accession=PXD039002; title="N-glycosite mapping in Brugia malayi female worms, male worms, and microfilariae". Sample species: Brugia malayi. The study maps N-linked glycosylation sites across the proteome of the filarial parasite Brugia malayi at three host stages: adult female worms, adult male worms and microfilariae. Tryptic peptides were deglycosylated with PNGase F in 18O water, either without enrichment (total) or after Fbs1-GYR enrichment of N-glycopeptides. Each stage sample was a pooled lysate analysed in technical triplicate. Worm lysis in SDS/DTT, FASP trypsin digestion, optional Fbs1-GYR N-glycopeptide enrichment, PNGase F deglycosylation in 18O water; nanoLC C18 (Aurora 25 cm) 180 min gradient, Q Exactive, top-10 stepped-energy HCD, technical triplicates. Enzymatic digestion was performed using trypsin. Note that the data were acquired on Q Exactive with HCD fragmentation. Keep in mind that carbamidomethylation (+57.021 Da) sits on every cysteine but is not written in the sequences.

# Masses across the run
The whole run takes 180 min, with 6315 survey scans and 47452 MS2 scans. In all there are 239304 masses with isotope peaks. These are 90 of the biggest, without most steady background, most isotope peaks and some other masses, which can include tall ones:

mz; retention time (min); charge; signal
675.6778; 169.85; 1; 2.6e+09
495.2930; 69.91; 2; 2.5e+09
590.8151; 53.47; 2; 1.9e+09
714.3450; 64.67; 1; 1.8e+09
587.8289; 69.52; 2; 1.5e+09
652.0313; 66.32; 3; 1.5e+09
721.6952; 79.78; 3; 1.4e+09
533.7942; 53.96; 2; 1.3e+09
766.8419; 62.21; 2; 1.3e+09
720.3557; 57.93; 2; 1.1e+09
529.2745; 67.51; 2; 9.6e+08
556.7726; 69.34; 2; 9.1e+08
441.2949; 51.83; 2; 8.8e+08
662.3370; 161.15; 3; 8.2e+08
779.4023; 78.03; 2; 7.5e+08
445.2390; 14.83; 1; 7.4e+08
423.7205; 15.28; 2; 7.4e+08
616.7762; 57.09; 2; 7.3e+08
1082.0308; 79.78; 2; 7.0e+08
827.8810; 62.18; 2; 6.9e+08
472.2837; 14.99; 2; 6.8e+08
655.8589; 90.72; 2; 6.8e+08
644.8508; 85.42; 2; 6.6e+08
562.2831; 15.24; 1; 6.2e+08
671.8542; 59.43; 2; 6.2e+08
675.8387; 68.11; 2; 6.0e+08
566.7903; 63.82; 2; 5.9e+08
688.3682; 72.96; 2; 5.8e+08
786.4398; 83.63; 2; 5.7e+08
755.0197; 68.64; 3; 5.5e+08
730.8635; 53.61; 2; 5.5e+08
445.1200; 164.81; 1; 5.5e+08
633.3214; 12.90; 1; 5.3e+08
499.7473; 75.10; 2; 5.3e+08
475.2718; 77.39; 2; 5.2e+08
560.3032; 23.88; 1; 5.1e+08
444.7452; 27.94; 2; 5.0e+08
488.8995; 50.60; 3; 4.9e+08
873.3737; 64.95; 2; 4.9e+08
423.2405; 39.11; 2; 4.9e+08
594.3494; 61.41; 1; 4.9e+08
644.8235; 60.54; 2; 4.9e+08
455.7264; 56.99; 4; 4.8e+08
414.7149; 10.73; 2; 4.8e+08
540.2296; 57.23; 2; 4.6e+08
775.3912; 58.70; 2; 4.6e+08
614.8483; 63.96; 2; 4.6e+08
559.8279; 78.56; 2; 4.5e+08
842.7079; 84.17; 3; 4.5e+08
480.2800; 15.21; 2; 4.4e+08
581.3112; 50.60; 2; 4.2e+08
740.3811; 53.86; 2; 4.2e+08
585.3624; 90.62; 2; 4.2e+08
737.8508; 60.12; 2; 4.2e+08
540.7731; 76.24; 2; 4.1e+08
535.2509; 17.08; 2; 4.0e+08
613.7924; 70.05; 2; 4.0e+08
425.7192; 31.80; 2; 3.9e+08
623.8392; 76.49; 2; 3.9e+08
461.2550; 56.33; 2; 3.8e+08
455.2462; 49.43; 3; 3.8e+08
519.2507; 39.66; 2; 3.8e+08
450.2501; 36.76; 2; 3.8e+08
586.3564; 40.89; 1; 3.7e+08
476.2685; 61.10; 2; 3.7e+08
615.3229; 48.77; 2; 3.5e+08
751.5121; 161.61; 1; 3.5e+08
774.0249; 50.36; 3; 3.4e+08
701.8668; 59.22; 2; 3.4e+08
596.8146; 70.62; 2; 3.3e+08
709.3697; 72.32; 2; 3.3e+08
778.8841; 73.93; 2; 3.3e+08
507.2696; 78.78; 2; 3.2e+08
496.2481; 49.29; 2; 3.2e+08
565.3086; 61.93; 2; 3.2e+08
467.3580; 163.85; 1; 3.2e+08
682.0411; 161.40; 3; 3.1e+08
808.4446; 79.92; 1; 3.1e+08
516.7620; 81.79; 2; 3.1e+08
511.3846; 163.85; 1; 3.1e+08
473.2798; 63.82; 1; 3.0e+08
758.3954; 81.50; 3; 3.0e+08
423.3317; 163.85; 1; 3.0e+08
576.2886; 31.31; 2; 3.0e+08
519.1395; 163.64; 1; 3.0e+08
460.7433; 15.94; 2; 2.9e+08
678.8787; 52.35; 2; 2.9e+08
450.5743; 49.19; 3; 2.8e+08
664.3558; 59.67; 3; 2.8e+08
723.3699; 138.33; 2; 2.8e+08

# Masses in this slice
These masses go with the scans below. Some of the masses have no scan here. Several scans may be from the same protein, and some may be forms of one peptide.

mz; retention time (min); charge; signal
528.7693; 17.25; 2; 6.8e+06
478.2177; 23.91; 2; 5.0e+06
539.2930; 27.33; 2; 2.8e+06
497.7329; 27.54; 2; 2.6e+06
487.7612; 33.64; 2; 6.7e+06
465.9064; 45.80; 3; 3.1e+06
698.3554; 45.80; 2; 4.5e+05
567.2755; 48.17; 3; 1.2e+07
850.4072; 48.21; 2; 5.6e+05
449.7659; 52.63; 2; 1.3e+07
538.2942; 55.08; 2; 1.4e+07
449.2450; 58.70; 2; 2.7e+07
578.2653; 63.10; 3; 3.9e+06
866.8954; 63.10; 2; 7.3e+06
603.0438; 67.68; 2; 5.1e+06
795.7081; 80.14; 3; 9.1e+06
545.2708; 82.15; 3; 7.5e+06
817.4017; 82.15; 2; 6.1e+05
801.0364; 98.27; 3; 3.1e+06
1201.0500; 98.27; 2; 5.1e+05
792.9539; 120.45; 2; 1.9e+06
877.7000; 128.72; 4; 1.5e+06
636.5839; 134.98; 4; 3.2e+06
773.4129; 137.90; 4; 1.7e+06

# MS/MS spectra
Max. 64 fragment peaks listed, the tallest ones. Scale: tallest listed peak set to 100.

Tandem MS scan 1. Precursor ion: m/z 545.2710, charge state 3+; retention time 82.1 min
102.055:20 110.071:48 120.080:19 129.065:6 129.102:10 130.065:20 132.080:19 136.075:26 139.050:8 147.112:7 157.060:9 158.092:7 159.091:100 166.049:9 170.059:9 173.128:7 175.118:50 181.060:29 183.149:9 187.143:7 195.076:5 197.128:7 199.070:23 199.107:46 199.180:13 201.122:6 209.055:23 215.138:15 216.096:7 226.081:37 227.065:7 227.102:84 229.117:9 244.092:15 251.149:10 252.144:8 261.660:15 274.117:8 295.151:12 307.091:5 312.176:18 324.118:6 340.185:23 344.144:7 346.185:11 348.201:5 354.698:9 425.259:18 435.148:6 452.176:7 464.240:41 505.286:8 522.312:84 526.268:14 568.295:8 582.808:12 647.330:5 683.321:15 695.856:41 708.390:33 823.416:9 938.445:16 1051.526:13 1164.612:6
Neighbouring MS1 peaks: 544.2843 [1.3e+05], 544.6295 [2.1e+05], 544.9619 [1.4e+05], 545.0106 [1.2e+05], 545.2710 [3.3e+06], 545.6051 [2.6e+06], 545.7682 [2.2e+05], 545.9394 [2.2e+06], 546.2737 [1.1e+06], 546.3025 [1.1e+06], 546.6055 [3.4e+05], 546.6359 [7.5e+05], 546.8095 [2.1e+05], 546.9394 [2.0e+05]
Best hit: ENPEILDDWPLHR (prob. 0.99)
Protein: Bm1689 (bma-casy-1, A0A0H5S2W3)
Explained peaks: 102.055 [a1], 110.071 [imm. H], 158.092 [y1-NH3], 159.091 [imm. W], 175.118 [y1], 199.107 [int PE-CO], 201.122 [int LD-CO], 216.096 [a2], 226.081 [b2-H2O], 227.065 [b2-NH3], 227.102 [int PE], 229.117 [int LD], 244.092 [b2], 251.149 [int LH], 261.660 [y4++], 295.151 [y2-NH3], 312.176 [y2], 324.118 [b3-NH3], 340.185 [int PEI], 344.144 [int LDD], 346.185 [y5-NH3++], 348.201 [int PLH], 354.698 [y5++], 425.259 [y3], 452.176 [b4-H2O], 464.240 [y11+++], 505.286 [y4-NH3], 522.312 [y4], 526.268 [y8++], 568.295 [int PEILD], 582.808 [y9++], 647.330 [y10++], 683.321 [int PEILDD], 695.856 [y11++], 708.390 [y5], 823.416 [y6], 938.445 [y7], 1051.526 [y8], 1164.612 [y9]

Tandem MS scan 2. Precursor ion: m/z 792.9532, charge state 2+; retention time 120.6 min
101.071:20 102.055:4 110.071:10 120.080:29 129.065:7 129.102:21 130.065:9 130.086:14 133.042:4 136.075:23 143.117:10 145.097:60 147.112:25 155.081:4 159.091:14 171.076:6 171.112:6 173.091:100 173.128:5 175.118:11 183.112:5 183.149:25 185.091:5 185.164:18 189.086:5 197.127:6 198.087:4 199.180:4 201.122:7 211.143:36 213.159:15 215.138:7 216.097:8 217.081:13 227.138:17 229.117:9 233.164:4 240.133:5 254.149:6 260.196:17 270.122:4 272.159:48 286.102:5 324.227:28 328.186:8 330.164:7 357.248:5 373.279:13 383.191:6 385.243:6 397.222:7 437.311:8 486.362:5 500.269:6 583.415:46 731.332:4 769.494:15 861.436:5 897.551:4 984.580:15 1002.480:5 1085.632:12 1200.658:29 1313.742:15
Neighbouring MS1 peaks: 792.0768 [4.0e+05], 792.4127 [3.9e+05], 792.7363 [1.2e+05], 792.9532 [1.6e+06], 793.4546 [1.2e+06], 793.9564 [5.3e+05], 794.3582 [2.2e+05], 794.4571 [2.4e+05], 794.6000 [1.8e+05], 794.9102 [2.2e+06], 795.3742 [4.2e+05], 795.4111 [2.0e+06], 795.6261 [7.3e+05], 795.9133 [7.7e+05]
Best hit: TAVLDTSQWPLLLK (prob. 0.99)
Protein: Putative H/ACA ribonucleoprotein complex subunit 4 (Bm8359, A0A1P6CDC2)
Explained peaks: 101.071 [imm. Q], 129.102 [y1-H2O], 130.086 [y1-NH3], 143.117 [int AV-CO], 145.097 [a2], 147.112 [y1], 155.081 [b2-H2O], 159.091 [imm. W], 171.076 [int TS-H2O], 171.112 [int AV], 173.091 [b2], 183.149 [int PL-CO], 185.164 [int VL-CO], 189.086 [int TS], 198.087 [int SQ-H2O], 201.122 [int LD-CO], 211.143 [int PL], 213.159 [int VL], 216.097 [int SQ], 217.081 [int DT], 229.117 [int LD], 254.149 [b3-H2O], 260.196 [y2], 272.159 [b3], 324.227 [int PLL], 328.186 [int VLD], 330.164 [int LDT], 357.248 [a4], 373.279 [y3], 385.243 [b4], 397.222 [int WPL], 437.311 [int PLLL], 486.362 [y4], 500.269 [b5], 583.415 [y5], 769.494 [y6], 897.551 [y7], 984.580 [y8], 1002.480 [b9], 1085.632 [y9], 1200.658 [y10], 1313.742 [y11]

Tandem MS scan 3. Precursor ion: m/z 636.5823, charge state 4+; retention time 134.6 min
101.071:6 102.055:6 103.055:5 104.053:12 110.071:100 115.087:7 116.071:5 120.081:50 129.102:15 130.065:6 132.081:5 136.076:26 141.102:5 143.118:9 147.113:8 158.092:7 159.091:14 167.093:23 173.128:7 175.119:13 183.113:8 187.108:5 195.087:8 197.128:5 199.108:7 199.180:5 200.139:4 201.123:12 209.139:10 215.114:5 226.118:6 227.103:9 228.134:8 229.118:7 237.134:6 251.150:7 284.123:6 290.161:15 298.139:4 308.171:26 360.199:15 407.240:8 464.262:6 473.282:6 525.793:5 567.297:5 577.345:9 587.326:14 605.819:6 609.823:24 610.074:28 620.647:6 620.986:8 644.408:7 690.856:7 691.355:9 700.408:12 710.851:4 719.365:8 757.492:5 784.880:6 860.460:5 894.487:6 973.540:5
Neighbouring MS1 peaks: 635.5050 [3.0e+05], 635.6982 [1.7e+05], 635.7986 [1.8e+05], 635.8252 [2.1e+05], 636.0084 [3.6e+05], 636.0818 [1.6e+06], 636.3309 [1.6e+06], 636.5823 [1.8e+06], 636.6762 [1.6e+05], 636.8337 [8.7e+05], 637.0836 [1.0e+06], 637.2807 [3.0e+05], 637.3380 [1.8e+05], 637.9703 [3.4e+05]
Best hit: VKDDVHLDCSN(+0.98)PQYLLSVVAIR as its M+1 isotope (prob. 0.35); else VKDDVHLDCSNPQYLLSVVAIR as its M+2 isotope (prob. 0.15); else VKDDVHLDCSNPQ(+0.98)YLLSVVAIR as its M+1 isotope (prob. 0.10)
The 1 Da shift has two readings: isotope or deamidation.
Protein: Bm1689 (bma-casy-1, A0A0H5S2W3), if the peptide is right
Explained peaks, taking the likeliest candidate: 101.071 [imm. Q], 110.071 [imm. H], 136.076 [imm. Y], 158.092 [y1-NH3], 175.119 [y1], 644.408 [y6], 757.492 [y7]

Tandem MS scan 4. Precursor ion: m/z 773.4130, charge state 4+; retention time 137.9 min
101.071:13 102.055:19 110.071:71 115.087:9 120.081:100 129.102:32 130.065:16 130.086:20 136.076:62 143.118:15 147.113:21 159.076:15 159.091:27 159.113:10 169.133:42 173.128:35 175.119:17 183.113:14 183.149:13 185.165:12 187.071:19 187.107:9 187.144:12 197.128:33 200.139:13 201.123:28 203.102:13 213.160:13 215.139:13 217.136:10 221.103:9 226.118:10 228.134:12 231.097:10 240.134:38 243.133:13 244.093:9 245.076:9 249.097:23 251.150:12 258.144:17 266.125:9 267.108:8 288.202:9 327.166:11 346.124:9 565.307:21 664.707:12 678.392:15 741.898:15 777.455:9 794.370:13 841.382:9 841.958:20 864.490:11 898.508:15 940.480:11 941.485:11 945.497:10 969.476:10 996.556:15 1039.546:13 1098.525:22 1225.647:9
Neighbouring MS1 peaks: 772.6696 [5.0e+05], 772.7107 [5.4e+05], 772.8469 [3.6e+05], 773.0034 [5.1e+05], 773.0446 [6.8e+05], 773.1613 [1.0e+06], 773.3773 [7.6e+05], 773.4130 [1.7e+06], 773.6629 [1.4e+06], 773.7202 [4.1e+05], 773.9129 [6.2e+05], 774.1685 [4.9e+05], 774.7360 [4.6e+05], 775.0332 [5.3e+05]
Best hit: GSIFVQHEAEPVISISGLSVVNSDQHLVK as its M+1 isotope (prob. 0.90)
Protein: Bm1689 (bma-casy-1, A0A0H5S2W3)
Explained peaks: 101.071 [imm. Q], 102.055 [imm. E], 110.071 [imm. H], 120.081 [imm. F], 129.102 [y1-H2O], 130.086 [y1-NH3], 147.113 [y1], 240.134 [b3-H2O], 258.144 [b3], 664.707 [y19+++], 741.898 [y14++], 841.958 [y16++], 898.508 [y17++], 940.480 [y8], 941.485 [a9], 969.476 [b9], 996.556 [y19++], 1039.546 [y9], 1098.525 [b10], 1225.647 [y11]

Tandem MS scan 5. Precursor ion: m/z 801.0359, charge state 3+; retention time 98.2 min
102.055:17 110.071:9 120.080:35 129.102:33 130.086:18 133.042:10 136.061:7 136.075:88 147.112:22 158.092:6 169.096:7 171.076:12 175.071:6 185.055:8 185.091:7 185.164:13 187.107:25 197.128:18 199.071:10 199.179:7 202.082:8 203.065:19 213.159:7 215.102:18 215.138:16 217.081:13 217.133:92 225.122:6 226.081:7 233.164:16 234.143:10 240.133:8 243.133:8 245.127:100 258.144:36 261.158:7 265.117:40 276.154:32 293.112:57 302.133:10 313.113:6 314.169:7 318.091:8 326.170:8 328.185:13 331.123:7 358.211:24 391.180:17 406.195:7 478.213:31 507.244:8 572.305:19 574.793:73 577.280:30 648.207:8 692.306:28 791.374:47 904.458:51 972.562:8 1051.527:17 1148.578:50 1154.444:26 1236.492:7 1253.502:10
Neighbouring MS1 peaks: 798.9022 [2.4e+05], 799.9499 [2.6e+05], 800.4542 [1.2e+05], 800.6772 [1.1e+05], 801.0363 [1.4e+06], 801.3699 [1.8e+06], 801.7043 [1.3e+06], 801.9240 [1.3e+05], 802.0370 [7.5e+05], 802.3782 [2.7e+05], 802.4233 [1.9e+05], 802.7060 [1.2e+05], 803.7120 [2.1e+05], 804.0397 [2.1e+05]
Best hit: YELTSENSDDVPFIVDVSDEK (prob. 0.99)
Protein: Bm1689 (bma-casy-1, A0A0H5S2W3)
Explained peaks: 102.055 [imm. E], 120.080 [imm. F], 129.102 [y1-H2O], 130.086 [y1-NH3], 136.075 [imm. Y], 147.112 [y1], 169.096 [int VS-H2O], 175.071 [int SD-CO], 185.055 [int SD-H2O], 185.164 [int IV-CO], 187.107 [int VS], 197.128 [int VP], 199.071 [int SE-H2O], 202.082 [int NS], 203.065 [int SD], 213.159 [int IV], 215.102 [int DV], 215.138 [int LT], 217.081 [int SE], 217.133 [int PF-CO], 225.122 [int EL-H2O], 233.164 [int FI-CO], 243.133 [int EL], 245.127 [int PF], 258.144 [y2-H2O], 261.158 [int FI], 265.117 [a2], 276.154 [y2], 293.112 [b2], 302.133 [int DVS], 313.113 [int SEN-H2O], 314.169 [int VDV], 318.091 [int SDD], 328.185 [int IVD], 331.123 [int SEN], 358.211 [int PFI], 391.180 [y3], 406.195 [b3], 478.213 [y4], 507.244 [b4], 572.305 [int PFIVD], 574.793 [y10++], 577.280 [y5], 692.306 [y6], 791.374 [y7], 904.458 [y8], 1051.527 [y9], 1148.578 [y10], 1154.444 [b10], 1236.492 [b11-NH3], 1253.502 [b11]

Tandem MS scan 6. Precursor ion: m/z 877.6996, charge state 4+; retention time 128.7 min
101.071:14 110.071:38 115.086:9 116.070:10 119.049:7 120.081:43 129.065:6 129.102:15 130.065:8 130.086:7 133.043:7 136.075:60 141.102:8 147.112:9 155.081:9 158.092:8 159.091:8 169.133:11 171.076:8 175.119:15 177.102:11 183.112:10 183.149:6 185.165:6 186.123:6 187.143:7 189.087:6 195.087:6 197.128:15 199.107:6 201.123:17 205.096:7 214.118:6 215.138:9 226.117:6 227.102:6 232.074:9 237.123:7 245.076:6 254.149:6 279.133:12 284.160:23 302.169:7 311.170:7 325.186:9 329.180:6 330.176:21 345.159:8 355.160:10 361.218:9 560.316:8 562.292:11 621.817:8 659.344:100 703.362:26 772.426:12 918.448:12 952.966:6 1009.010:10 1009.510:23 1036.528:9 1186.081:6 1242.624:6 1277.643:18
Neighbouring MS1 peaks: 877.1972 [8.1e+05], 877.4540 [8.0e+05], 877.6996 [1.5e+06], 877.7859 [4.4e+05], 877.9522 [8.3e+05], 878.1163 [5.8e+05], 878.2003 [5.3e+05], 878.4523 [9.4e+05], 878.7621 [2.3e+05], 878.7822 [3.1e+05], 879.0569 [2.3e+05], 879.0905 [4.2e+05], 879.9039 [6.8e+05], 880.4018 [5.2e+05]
Best hit: STLVTINVHEACVDGIHGIPEQVTYIPGSGSVR as its M+2 isotope (prob. 0.85)
Protein: Bm1689 (bma-casy-1, A0A0H5S2W3)
Explained peaks: 101.071 [imm. Q], 110.071 [imm. H], 133.043 [imm. C(cam)], 136.075 [imm. Y], 155.081 [int PG], 158.092 [y1-NH3], 171.076 [b2-H2O], 175.119 [y1], 183.112 [int VT-H2O], 186.123 [int NV-CO], 187.143 [int TL-CO], 189.087 [b2], 195.087 [int HG], 197.128 [int TL-H2O], 199.107 [int PE-CO], 201.123 [int VT], 214.118 [int NV], 215.138 [int TL], 227.102 [int PE], 232.074 [int AC], 284.160 [b3-H2O], 302.169 [b3], 311.170 [int TIN-H2O], 329.180 [int TIN], 330.176 [y7++], 355.160 [int PEQ], 361.218 [y3], 562.292 [y6], 659.344 [y7], 772.426 [y8], 1009.010 [b19++], 1009.510 [b19++ M+1], 1036.528 [y10], 1186.081 [b22++], 1277.643 [b24-NH3++]

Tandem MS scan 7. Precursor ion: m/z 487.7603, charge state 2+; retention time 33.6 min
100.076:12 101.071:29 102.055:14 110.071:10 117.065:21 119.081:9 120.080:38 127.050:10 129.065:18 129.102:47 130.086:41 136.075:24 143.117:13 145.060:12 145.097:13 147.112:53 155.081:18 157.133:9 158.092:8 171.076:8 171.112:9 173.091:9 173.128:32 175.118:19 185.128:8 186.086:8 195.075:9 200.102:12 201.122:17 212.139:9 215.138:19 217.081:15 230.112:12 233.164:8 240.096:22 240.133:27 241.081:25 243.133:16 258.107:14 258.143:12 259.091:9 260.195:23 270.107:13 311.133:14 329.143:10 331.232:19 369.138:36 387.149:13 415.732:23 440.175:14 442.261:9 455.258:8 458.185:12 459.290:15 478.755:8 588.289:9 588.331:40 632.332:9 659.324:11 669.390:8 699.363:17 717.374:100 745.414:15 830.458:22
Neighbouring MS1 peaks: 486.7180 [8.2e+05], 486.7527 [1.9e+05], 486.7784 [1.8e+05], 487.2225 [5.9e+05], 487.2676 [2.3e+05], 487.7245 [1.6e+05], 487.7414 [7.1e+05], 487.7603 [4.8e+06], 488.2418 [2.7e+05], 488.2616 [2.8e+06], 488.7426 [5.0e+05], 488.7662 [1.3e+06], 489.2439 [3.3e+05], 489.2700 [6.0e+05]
Best hit: GSIEEQALK (prob. 0.99)
Protein: Bm1689 (bma-casy-1, A0A0H5S2W3)
Explained peaks: 101.071 [imm. Q], 102.055 [imm. E], 117.065 [a2], 127.050 [b2-H2O], 129.102 [y1-H2O], 130.086 [y1-NH3], 145.060 [b2], 147.112 [y1], 240.133 [b3-H2O], 258.143 [b3], 260.195 [y2], 311.133 [int EQA-H2O], 329.143 [int EQA], 331.232 [y3], 369.138 [int EEQ-H2O], 387.149 [int EEQ], 415.732 [y7++], 442.261 [y4-NH3], 458.185 [int EEQA], 459.290 [y4], 478.755 [precursor-H2O++], 588.331 [y5], 699.363 [y6-H2O], 717.374 [y6], 830.458 [y7]

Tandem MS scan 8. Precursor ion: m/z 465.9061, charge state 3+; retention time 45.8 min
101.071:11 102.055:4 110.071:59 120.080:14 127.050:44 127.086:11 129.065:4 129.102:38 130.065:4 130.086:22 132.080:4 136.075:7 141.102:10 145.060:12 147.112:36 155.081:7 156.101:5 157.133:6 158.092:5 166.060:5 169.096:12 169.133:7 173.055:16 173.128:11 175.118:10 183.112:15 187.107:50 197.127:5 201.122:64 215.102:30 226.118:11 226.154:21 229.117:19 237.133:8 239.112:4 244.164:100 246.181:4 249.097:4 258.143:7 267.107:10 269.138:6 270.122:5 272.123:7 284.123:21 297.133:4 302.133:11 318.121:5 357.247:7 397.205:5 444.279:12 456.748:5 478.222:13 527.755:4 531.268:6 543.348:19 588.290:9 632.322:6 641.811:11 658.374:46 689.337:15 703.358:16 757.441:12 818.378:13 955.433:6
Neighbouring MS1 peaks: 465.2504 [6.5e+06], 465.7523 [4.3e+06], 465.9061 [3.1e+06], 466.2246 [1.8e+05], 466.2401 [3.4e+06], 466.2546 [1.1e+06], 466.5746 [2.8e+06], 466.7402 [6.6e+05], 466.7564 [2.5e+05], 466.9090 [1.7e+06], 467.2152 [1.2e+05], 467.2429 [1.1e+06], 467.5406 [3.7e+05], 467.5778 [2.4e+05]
Best hit: LDIVHETGPVCR (prob. 0.99)
Protein: Bm1689 (bma-casy-1, A0A0H5S2W3)
Explained peaks: 102.055 [imm. E], 110.071 [imm. H], 158.092 [y1-NH3], 175.118 [y1], 201.122 [a2], 229.117 [b2], 318.121 [y2-NH3], 478.222 [y8++], 527.755 [y9++], 531.268 [y4], 588.290 [y5], 641.811 [y11++], 689.337 [y6], 818.378 [y7], 955.433 [y8]

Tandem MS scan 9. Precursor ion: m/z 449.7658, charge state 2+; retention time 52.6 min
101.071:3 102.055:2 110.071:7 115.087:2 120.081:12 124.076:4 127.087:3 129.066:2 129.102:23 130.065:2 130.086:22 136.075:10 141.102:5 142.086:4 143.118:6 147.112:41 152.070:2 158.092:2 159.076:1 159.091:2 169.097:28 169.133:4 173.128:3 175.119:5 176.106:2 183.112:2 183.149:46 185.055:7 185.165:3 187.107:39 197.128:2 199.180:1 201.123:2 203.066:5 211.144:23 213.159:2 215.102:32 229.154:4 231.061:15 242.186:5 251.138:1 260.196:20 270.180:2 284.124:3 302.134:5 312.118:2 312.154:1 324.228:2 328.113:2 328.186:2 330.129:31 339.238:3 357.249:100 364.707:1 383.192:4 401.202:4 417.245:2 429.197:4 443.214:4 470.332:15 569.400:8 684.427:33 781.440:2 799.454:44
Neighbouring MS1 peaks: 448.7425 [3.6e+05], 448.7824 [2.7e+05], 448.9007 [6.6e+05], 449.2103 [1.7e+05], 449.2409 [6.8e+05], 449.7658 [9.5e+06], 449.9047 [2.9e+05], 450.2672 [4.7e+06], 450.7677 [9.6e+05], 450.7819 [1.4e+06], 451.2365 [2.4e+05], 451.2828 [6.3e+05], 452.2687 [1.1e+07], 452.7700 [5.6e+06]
Best hit: VDDVIPLK (prob. 0.99)
Protein: Bm1689 (bma-casy-1, A0A0H5S2W3)
Explained peaks: 129.102 [y1-H2O], 130.086 [y1-NH3], 147.112 [y1], 183.149 [int IP-CO], 185.165 [int VI-CO], 187.107 [a2], 203.066 [int DD-CO], 211.144 [int IP], 213.159 [int VI], 215.102 [b2], 231.061 [int DD], 242.186 [y2-H2O], 260.196 [y2], 302.134 [a3], 312.118 [b3-H2O], 324.228 [int IPL], 328.186 [int DVI], 330.129 [b3], 339.238 [y3-H2O], 357.249 [y3], 401.202 [a4], 429.197 [b4], 443.214 [int DDVI], 470.332 [y4], 569.400 [y5], 684.427 [y6], 781.440 [y7-H2O], 799.454 [y7]

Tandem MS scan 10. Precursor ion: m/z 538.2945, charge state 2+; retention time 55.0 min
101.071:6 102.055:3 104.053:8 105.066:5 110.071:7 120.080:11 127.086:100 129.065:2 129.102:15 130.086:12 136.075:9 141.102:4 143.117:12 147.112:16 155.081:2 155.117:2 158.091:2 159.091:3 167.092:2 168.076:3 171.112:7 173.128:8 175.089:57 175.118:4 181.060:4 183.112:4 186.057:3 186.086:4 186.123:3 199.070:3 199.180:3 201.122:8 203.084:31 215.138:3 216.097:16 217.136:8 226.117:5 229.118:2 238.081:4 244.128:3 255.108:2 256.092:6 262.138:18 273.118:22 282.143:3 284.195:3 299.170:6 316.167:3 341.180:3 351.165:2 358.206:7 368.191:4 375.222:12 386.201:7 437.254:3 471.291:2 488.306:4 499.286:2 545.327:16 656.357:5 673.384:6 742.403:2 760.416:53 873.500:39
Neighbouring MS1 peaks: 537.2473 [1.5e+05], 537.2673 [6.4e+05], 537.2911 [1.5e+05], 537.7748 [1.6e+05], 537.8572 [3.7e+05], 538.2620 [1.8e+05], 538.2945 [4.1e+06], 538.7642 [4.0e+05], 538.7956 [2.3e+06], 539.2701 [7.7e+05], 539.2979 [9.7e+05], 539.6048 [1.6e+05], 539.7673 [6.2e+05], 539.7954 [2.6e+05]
Best hit: AMISQGLLDK (prob. 0.99)
Protein: Putative H/ACA ribonucleoprotein complex subunit 4 (Bm8359, A0A1P6CDC2)
Explained peaks: 101.071 [imm. Q], 104.053 [imm. M], 129.102 [y1-H2O], 130.086 [y1-NH3], 143.117 [int GL-CO], 147.112 [y1], 158.091 [int QG-CO], 171.112 [int GL], 173.128 [int IS-CO], 175.089 [a2], 183.112 [int IS-H2O], 186.086 [int QG], 201.122 [int IS], 203.084 [b2], 216.097 [int SQ], 229.118 [int LD], 244.128 [y2-H2O], 255.108 [int SQG-H2O], 262.138 [y2], 273.118 [int SQG], 284.195 [int GLL], 299.170 [int QGL], 316.167 [b3], 375.222 [y3], 386.201 [int ISQG], 437.254 [y8++], 488.306 [y4], 545.327 [y5], 656.357 [y6-NH3], 673.384 [y6], 742.403 [y7-H2O], 760.416 [y7], 873.500 [y8]

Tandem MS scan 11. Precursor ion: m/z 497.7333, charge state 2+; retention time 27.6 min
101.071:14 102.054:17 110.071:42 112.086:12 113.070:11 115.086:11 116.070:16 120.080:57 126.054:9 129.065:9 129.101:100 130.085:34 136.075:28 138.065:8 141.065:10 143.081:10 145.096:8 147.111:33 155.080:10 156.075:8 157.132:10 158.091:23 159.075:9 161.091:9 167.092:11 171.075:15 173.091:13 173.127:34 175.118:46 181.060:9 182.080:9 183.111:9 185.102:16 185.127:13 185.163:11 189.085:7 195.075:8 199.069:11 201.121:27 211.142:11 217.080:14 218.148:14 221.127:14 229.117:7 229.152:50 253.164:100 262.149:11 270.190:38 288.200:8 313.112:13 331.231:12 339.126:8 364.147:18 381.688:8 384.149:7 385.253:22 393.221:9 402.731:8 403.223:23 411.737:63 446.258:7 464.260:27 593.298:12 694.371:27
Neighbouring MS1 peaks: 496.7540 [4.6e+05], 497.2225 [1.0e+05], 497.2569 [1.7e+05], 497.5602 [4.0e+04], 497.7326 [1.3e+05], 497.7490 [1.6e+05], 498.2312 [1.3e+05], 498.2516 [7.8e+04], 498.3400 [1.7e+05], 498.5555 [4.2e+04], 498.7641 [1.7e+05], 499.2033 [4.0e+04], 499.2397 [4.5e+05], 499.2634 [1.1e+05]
Best hit: ESNAEAAFR (prob. 0.99)
Protein: Bm1689 (bma-casy-1, A0A0H5S2W3)
Explained peaks: 102.054 [a1], 112.086 [imm. R-NH3], 120.080 [imm. F], 158.091 [y1-NH3], 175.118 [y1], 189.085 [a2], 199.069 [b2-H2O], 217.080 [b2], 313.112 [b3-H2O], 384.149 [b4-H2O], 393.221 [y3], 464.260 [y4], 593.298 [y5]

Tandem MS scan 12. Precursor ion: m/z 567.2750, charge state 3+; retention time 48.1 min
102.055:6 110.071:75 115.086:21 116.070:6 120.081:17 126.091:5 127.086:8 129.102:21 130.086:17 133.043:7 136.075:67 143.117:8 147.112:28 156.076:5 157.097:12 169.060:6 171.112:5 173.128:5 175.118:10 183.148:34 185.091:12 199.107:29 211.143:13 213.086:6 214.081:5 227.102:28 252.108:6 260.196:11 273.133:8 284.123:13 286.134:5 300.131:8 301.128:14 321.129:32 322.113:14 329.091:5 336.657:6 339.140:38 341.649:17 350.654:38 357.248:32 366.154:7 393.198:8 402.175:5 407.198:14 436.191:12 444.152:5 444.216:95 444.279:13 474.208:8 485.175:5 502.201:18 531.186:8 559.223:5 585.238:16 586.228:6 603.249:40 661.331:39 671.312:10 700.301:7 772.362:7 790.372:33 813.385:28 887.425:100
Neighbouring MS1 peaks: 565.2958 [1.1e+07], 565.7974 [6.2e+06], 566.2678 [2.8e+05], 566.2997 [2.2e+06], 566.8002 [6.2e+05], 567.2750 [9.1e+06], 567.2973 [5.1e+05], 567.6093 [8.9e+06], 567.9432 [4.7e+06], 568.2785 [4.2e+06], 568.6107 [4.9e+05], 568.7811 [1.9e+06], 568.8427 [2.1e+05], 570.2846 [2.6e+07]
Best hit: SNHYTPLPEGCSPLK (prob. 0.99)
Protein: Putative H/ACA ribonucleoprotein complex subunit 4 (Bm8359, A0A1P6CDC2)
Explained peaks: 102.055 [imm. E], 110.071 [imm. H], 129.102 [y1-H2O], 130.086 [y1-NH3], 133.043 [imm. C(cam)], 136.075 [imm. Y], 147.112 [y1], 157.097 [int SP-CO], 171.112 [int TP-CO], 183.148 [int PL-CO], 185.091 [int SP], 199.107 [int TP], 211.143 [int PL], 227.102 [int PE], 252.108 [int NH], 260.196 [y2], 273.133 [int HY-CO], 284.123 [int PEG], 301.128 [int HY], 321.129 [b3-H2O], 322.113 [b3-NH3], 339.140 [b3], 341.649 [b6-H2O++], 350.654 [b6++], 357.248 [y3], 402.175 [int HYT], 407.198 [b7++], 444.152 [int PEGC], 444.216 [y8++], 444.279 [y4], 474.208 [a4], 485.175 [b4-NH3], 502.201 [b4], 531.186 [int PEGCS], 585.238 [b5-H2O], 586.228 [b5-NH3], 603.249 [b5], 661.331 [y6], 700.301 [b6], 772.362 [y7-H2O], 790.372 [y7], 813.385 [b7], 887.425 [y8]

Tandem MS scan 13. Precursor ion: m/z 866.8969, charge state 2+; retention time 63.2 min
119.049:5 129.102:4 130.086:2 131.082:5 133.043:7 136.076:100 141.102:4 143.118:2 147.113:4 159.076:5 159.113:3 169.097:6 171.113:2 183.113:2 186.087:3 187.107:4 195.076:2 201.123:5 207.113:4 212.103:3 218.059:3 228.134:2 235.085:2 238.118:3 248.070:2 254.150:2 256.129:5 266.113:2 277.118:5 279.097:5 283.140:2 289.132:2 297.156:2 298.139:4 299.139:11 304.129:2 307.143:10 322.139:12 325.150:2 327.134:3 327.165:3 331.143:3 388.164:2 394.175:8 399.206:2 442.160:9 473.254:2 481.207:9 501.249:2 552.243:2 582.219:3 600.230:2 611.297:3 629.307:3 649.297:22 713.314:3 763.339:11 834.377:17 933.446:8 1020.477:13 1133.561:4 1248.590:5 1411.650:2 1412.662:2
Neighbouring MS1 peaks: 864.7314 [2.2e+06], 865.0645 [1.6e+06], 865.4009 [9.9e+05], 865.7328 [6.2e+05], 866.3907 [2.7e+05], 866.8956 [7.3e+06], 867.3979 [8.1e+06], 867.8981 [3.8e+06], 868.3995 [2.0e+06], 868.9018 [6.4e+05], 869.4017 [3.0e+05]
Best hit: SAYYDLSVANPASSCK (prob. 0.99)
Protein: Putative H/ACA ribonucleoprotein complex subunit 4 (Bm8359, A0A1P6CDC2)
Explained peaks: 129.102 [y1-H2O], 130.086 [y1-NH3], 131.082 [a2], 133.043 [imm. C(cam)], 136.076 [imm. Y], 141.102 [int PA-CO], 143.118 [int VA-CO], 147.113 [y1], 159.076 [b2], 159.113 [int SV-CO], 169.097 [int PA], 171.113 [int VA], 183.113 [int LS-H2O], 186.087 [int AN], 187.107 [int SV], 201.123 [int LS], 212.103 [int NP], 238.118 [int PAS-H2O], 248.070 [int SC], 256.129 [int PAS], 279.097 [int YD], 283.140 [int ANP], 289.132 [y2-H2O], 299.139 [int YY-CO], 304.129 [b3-H2O], 307.143 [y2], 322.139 [b3], 327.134 [int YY], 394.175 [y3], 442.160 [int YYD], 481.207 [y4], 552.243 [y5], 582.219 [b5-H2O], 600.230 [b5], 649.297 [y6], 713.314 [b6], 763.339 [y7], 834.377 [y8], 933.446 [y9], 1020.477 [y10], 1133.561 [y11], 1248.590 [y12], 1411.650 [y13], 1412.662 [y13 M+1]

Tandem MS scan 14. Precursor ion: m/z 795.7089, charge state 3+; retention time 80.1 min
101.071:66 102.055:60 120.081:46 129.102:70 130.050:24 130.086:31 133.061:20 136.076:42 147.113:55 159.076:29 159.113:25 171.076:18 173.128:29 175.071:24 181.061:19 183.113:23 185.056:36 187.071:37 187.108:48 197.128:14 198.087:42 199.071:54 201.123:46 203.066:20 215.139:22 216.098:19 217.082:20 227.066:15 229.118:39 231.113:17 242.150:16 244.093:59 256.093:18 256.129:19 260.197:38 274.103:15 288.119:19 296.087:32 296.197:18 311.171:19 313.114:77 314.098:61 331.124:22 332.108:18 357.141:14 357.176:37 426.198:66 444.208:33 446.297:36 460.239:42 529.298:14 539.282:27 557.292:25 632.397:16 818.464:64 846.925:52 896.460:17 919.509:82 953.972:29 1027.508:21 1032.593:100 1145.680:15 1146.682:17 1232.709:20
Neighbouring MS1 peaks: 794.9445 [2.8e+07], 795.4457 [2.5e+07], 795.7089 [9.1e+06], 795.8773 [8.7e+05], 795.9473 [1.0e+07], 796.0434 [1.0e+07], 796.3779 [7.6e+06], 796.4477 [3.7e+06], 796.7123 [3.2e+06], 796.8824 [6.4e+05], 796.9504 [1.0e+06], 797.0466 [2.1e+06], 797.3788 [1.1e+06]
Best hit: DSEFDVGEIQAAGDYSIKPSEK (prob. 0.90)
Protein: Putative H/ACA ribonucleoprotein complex subunit 4 (Bm8359, A0A1P6CDC2)
Explained peaks: 101.071 [imm. Q], 102.055 [imm. E], 120.081 [imm. F], 129.102 [y1-H2O], 130.086 [y1-NH3], 136.076 [imm. Y], 147.113 [y1], 175.071 [a2], 185.056 [b2-H2O], 203.066 [b2], 244.093 [int AGD], 314.098 [b3-H2O], 332.108 [b3], 460.239 [y4], 846.925 [y16++], 896.460 [y17++], 953.972 [y18++], 1027.508 [y19++]
Looks chimeric with: IDQSILTGESVSVIK [z=2] - 229.118 [b2], 260.197 [y2], 357.176 [b3], 444.208 [b4], 446.297 [y4], 557.292 [b5], 632.397 [y6], 818.464 [y8], 919.509 [y9], 1032.593 [y10], 1145.680 [y11], 1232.709 [y12]

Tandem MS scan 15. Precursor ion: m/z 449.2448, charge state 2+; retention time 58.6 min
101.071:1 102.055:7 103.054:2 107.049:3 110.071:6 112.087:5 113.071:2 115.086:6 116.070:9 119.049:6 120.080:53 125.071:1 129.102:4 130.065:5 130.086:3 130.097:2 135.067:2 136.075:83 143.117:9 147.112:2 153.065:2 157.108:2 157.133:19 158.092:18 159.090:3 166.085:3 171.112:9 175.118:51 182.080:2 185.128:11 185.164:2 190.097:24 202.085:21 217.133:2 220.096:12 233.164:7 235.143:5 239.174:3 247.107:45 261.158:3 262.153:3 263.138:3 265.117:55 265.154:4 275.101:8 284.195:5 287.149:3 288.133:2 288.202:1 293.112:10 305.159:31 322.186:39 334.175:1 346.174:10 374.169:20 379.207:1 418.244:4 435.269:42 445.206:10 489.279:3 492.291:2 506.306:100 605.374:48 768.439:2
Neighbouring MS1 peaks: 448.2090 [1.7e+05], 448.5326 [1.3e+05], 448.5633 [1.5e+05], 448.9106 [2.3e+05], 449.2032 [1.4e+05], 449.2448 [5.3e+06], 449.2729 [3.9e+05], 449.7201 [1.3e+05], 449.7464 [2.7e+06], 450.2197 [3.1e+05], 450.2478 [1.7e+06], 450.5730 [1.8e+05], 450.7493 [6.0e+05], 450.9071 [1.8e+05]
Best hit: EYVAIFR (prob. 0.99)
Protein: Putative H/ACA ribonucleoprotein complex subunit 4 (Bm8359, A0A1P6CDC2)
Explained peaks: 102.055 [a1], 112.087 [imm. R-NH3], 120.080 [imm. F], 136.075 [imm. Y], 143.117 [int VA-CO], 157.108 [y1-H2O], 157.133 [int AI-CO], 158.092 [y1-NH3], 171.112 [int VA], 175.118 [y1], 185.128 [int AI], 233.164 [int IF-CO], 235.143 [int YV-CO], 261.158 [int IF], 263.138 [int YV], 265.117 [a2], 275.101 [b2-H2O], 284.195 [int VAI], 293.112 [b2], 305.159 [y2-NH3], 322.186 [y2], 334.175 [int YVA], 374.169 [b3-H2O], 418.244 [y3-NH3], 435.269 [y3], 445.206 [b4-H2O], 489.279 [y4-NH3], 506.306 [y4], 605.374 [y5], 768.439 [y6]

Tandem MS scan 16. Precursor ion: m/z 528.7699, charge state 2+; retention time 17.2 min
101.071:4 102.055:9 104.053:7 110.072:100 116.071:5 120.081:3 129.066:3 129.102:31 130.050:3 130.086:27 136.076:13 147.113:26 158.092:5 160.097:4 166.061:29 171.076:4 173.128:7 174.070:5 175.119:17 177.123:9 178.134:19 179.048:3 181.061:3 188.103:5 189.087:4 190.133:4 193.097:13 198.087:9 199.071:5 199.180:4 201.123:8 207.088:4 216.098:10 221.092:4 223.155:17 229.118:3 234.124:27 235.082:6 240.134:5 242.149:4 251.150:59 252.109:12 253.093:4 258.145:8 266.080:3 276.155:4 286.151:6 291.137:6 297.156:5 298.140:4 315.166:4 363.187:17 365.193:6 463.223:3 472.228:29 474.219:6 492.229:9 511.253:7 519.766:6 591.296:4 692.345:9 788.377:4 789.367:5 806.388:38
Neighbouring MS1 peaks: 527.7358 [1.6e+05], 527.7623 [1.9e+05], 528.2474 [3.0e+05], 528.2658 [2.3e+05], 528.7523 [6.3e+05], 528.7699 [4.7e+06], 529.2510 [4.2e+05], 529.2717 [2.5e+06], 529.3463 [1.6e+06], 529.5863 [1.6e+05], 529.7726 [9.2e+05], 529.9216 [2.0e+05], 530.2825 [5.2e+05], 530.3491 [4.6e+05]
Best hit: LHNTVESEK (prob. 0.99)
Protein: Putative H/ACA ribonucleoprotein complex subunit 4 (Bm8359, A0A1P6CDC2)
Explained peaks: 102.055 [imm. E], 110.072 [imm. H], 129.102 [y1-H2O], 130.086 [y1-NH3], 147.113 [y1], 173.128 [int TV-CO], 188.103 [int NT-CO], 198.087 [int NT-H2O], 201.123 [int TV], 216.098 [int NT], 223.155 [a2], 229.118 [int VE], 251.150 [b2], 252.109 [int HN], 258.145 [y2-H2O], 276.155 [y2], 297.156 [int NTV-H2O], 315.166 [int NTV], 363.187 [y3], 365.193 [b3], 463.223 [y8-H2O++], 472.228 [y8++], 474.219 [y4-H2O], 492.229 [y4], 519.766 [precursor-H2O++], 591.296 [y5], 692.345 [y6], 788.377 [y7-H2O], 789.367 [y7-NH3], 806.388 [y7]

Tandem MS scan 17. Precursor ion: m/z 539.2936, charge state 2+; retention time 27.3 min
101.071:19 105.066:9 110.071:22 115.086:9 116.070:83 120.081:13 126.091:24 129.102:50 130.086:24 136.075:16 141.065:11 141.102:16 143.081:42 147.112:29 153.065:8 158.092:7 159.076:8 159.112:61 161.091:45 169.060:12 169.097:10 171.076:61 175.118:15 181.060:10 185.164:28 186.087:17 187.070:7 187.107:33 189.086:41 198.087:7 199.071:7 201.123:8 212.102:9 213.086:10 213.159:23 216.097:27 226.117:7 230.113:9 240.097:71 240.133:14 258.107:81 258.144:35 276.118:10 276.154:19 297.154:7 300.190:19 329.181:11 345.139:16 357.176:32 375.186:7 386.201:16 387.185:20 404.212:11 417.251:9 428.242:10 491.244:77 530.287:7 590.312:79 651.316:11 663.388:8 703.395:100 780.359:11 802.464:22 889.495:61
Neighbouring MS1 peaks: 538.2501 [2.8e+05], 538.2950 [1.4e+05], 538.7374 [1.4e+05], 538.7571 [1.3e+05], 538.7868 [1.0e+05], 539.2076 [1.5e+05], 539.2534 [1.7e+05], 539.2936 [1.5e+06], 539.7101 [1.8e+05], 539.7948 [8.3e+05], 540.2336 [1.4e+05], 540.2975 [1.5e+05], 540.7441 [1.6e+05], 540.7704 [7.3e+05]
Best hit: STSVIVSQEK (prob. 0.99)
Protein: Bm1689 (bma-casy-1, A0A0H5S2W3)
Explained peaks: 101.071 [imm. Q], 129.102 [y1-H2O], 130.086 [y1-NH3], 147.112 [y1], 159.112 [int SV-CO], 161.091 [a2], 169.097 [int SV-H2O], 171.076 [b2-H2O], 185.164 [int VI-CO], 187.107 [int SV], 189.086 [b2], 198.087 [int SQ-H2O], 213.159 [int VI], 216.097 [int SQ], 258.107 [b3-H2O], 258.144 [y2-H2O], 276.118 [b3], 276.154 [y2], 300.190 [int SVI], 345.139 [int SQE], 357.176 [b4-H2O], 375.186 [b4], 386.201 [y3-H2O], 387.185 [y3-NH3], 404.212 [y3], 491.244 [y4], 530.287 [precursor-H2O++], 590.312 [y5], 703.395 [y6], 802.464 [y7], 889.495 [y8]

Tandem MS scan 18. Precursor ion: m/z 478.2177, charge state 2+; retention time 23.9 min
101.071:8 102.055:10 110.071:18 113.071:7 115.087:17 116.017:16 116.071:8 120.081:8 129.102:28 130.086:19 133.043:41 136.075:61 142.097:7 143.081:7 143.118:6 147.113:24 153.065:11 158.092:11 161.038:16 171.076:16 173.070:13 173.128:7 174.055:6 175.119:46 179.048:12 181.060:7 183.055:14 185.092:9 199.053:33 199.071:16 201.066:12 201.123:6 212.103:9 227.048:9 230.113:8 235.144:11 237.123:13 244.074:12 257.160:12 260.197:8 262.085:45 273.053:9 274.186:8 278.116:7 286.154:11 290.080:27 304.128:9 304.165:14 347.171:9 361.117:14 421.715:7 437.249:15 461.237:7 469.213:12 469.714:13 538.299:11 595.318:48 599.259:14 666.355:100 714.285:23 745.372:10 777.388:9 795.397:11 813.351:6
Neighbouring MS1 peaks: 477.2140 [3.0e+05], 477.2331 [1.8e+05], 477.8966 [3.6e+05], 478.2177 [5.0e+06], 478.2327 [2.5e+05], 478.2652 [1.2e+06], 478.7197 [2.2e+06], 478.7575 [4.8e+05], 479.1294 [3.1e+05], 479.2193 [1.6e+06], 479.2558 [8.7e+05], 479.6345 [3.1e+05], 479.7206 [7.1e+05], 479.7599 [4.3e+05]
Best hit: CEAGTYVR (prob. 0.99)
Protein: Putative H/ACA ribonucleoprotein complex subunit 4 (Bm8359, A0A1P6CDC2)
Explained peaks: 102.055 [imm. E], 133.043 [a1], 136.075 [imm. Y], 158.092 [y1-NH3], 175.119 [y1], 212.103 [int AGT-H2O], 230.113 [int AGT], 257.160 [y2-NH3], 262.085 [a2], 274.186 [y2], 290.080 [b2], 361.117 [b3], 437.249 [y3], 469.213 [precursor-H2O++], 469.714 [precursor-H2O++ M+1], 538.299 [y4], 595.318 [y5], 666.355 [y6], 777.388 [y7-H2O], 795.397 [y7]

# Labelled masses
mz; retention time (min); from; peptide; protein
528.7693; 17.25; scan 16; LHNTVESEK; Putative H/ACA ribonucleoprotein complex subunit 4 (A0A1P6CDC2)
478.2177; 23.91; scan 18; CEAGTYVR; Putative H/ACA ribonucleoprotein complex subunit 4 (A0A1P6CDC2)
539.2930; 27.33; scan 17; STSVIVSQEK; bma-casy-1
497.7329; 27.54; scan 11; ESNAEAAFR; bma-casy-1
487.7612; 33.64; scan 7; GSIEEQALK; bma-casy-1
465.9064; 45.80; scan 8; LDIVHETGPVCR; bma-casy-1
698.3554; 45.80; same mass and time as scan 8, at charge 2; LDIVHETGPVCR; bma-casy-1
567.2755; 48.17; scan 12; SNHYTPLPEGCSPLK; Putative H/ACA ribonucleoprotein complex subunit 4 (A0A1P6CDC2)
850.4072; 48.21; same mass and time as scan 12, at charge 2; SNHYTPLPEGCSPLK; Putative H/ACA ribonucleoprotein complex subunit 4 (A0A1P6CDC2)
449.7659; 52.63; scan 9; VDDVIPLK; bma-casy-1
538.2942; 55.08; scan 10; AMISQGLLDK; Putative H/ACA ribonucleoprotein complex subunit 4 (A0A1P6CDC2)
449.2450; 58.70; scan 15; EYVAIFR; Putative H/ACA ribonucleoprotein complex subunit 4 (A0A1P6CDC2)
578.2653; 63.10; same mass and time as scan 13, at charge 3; SAYYDLSVANPASSCK; Putative H/ACA ribonucleoprotein complex subunit 4 (A0A1P6CDC2)
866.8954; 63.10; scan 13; SAYYDLSVANPASSCK; Putative H/ACA ribonucleoprotein complex subunit 4 (A0A1P6CDC2)
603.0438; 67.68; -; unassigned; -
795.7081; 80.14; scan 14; DSEFDVGEIQAAGDYSIKPSEK; Putative H/ACA ribonucleoprotein complex subunit 4 (A0A1P6CDC2)
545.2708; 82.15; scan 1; ENPEILDDWPLHR; bma-casy-1
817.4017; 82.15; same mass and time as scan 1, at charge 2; ENPEILDDWPLHR; bma-casy-1
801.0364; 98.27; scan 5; YELTSENSDDVPFIVDVSDEK; bma-casy-1
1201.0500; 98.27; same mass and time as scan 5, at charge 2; YELTSENSDDVPFIVDVSDEK; bma-casy-1
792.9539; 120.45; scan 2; TAVLDTSQWPLLLK; Putative H/ACA ribonucleoprotein complex subunit 4 (A0A1P6CDC2)
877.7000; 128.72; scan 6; STLVTINVHEACVDGIHGIPEQVTYIPGSGSVR as its M+2 isotope; bma-casy-1
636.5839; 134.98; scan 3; VKDDVHLDCSN(+0.98)PQYLLSVVAIR as its M+1 isotope (only a guess); bma-casy-1, if the peptide is right
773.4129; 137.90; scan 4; GSIFVQHEAEPVISISGLSVVNSDQHLVK as its M+1 isotope; bma-casy-1

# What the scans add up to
- Scans 1, 4, 5, 6, 7, 8, 9, 11 and 17: 9 peptides of Bm1689 (bma-casy-1, A0A0H5S2W3). These scans cover residues 76-108, 250-282, 365-382, 394-402, 435-443, 486-498 and 630-658 of its 969 residues. Scan 3 may belong here too.
- Scans 2, 10, 12, 13, 14, 15, 16 and 18: 8 peptides of Putative H/ACA ribonucleoprotein complex subunit 4 (Bm8359, A0A1P6CDC2). These scans cover residues 10-45, 54-68, 140-155, 208-215, 379-388 and 402-417 of its 452 residues.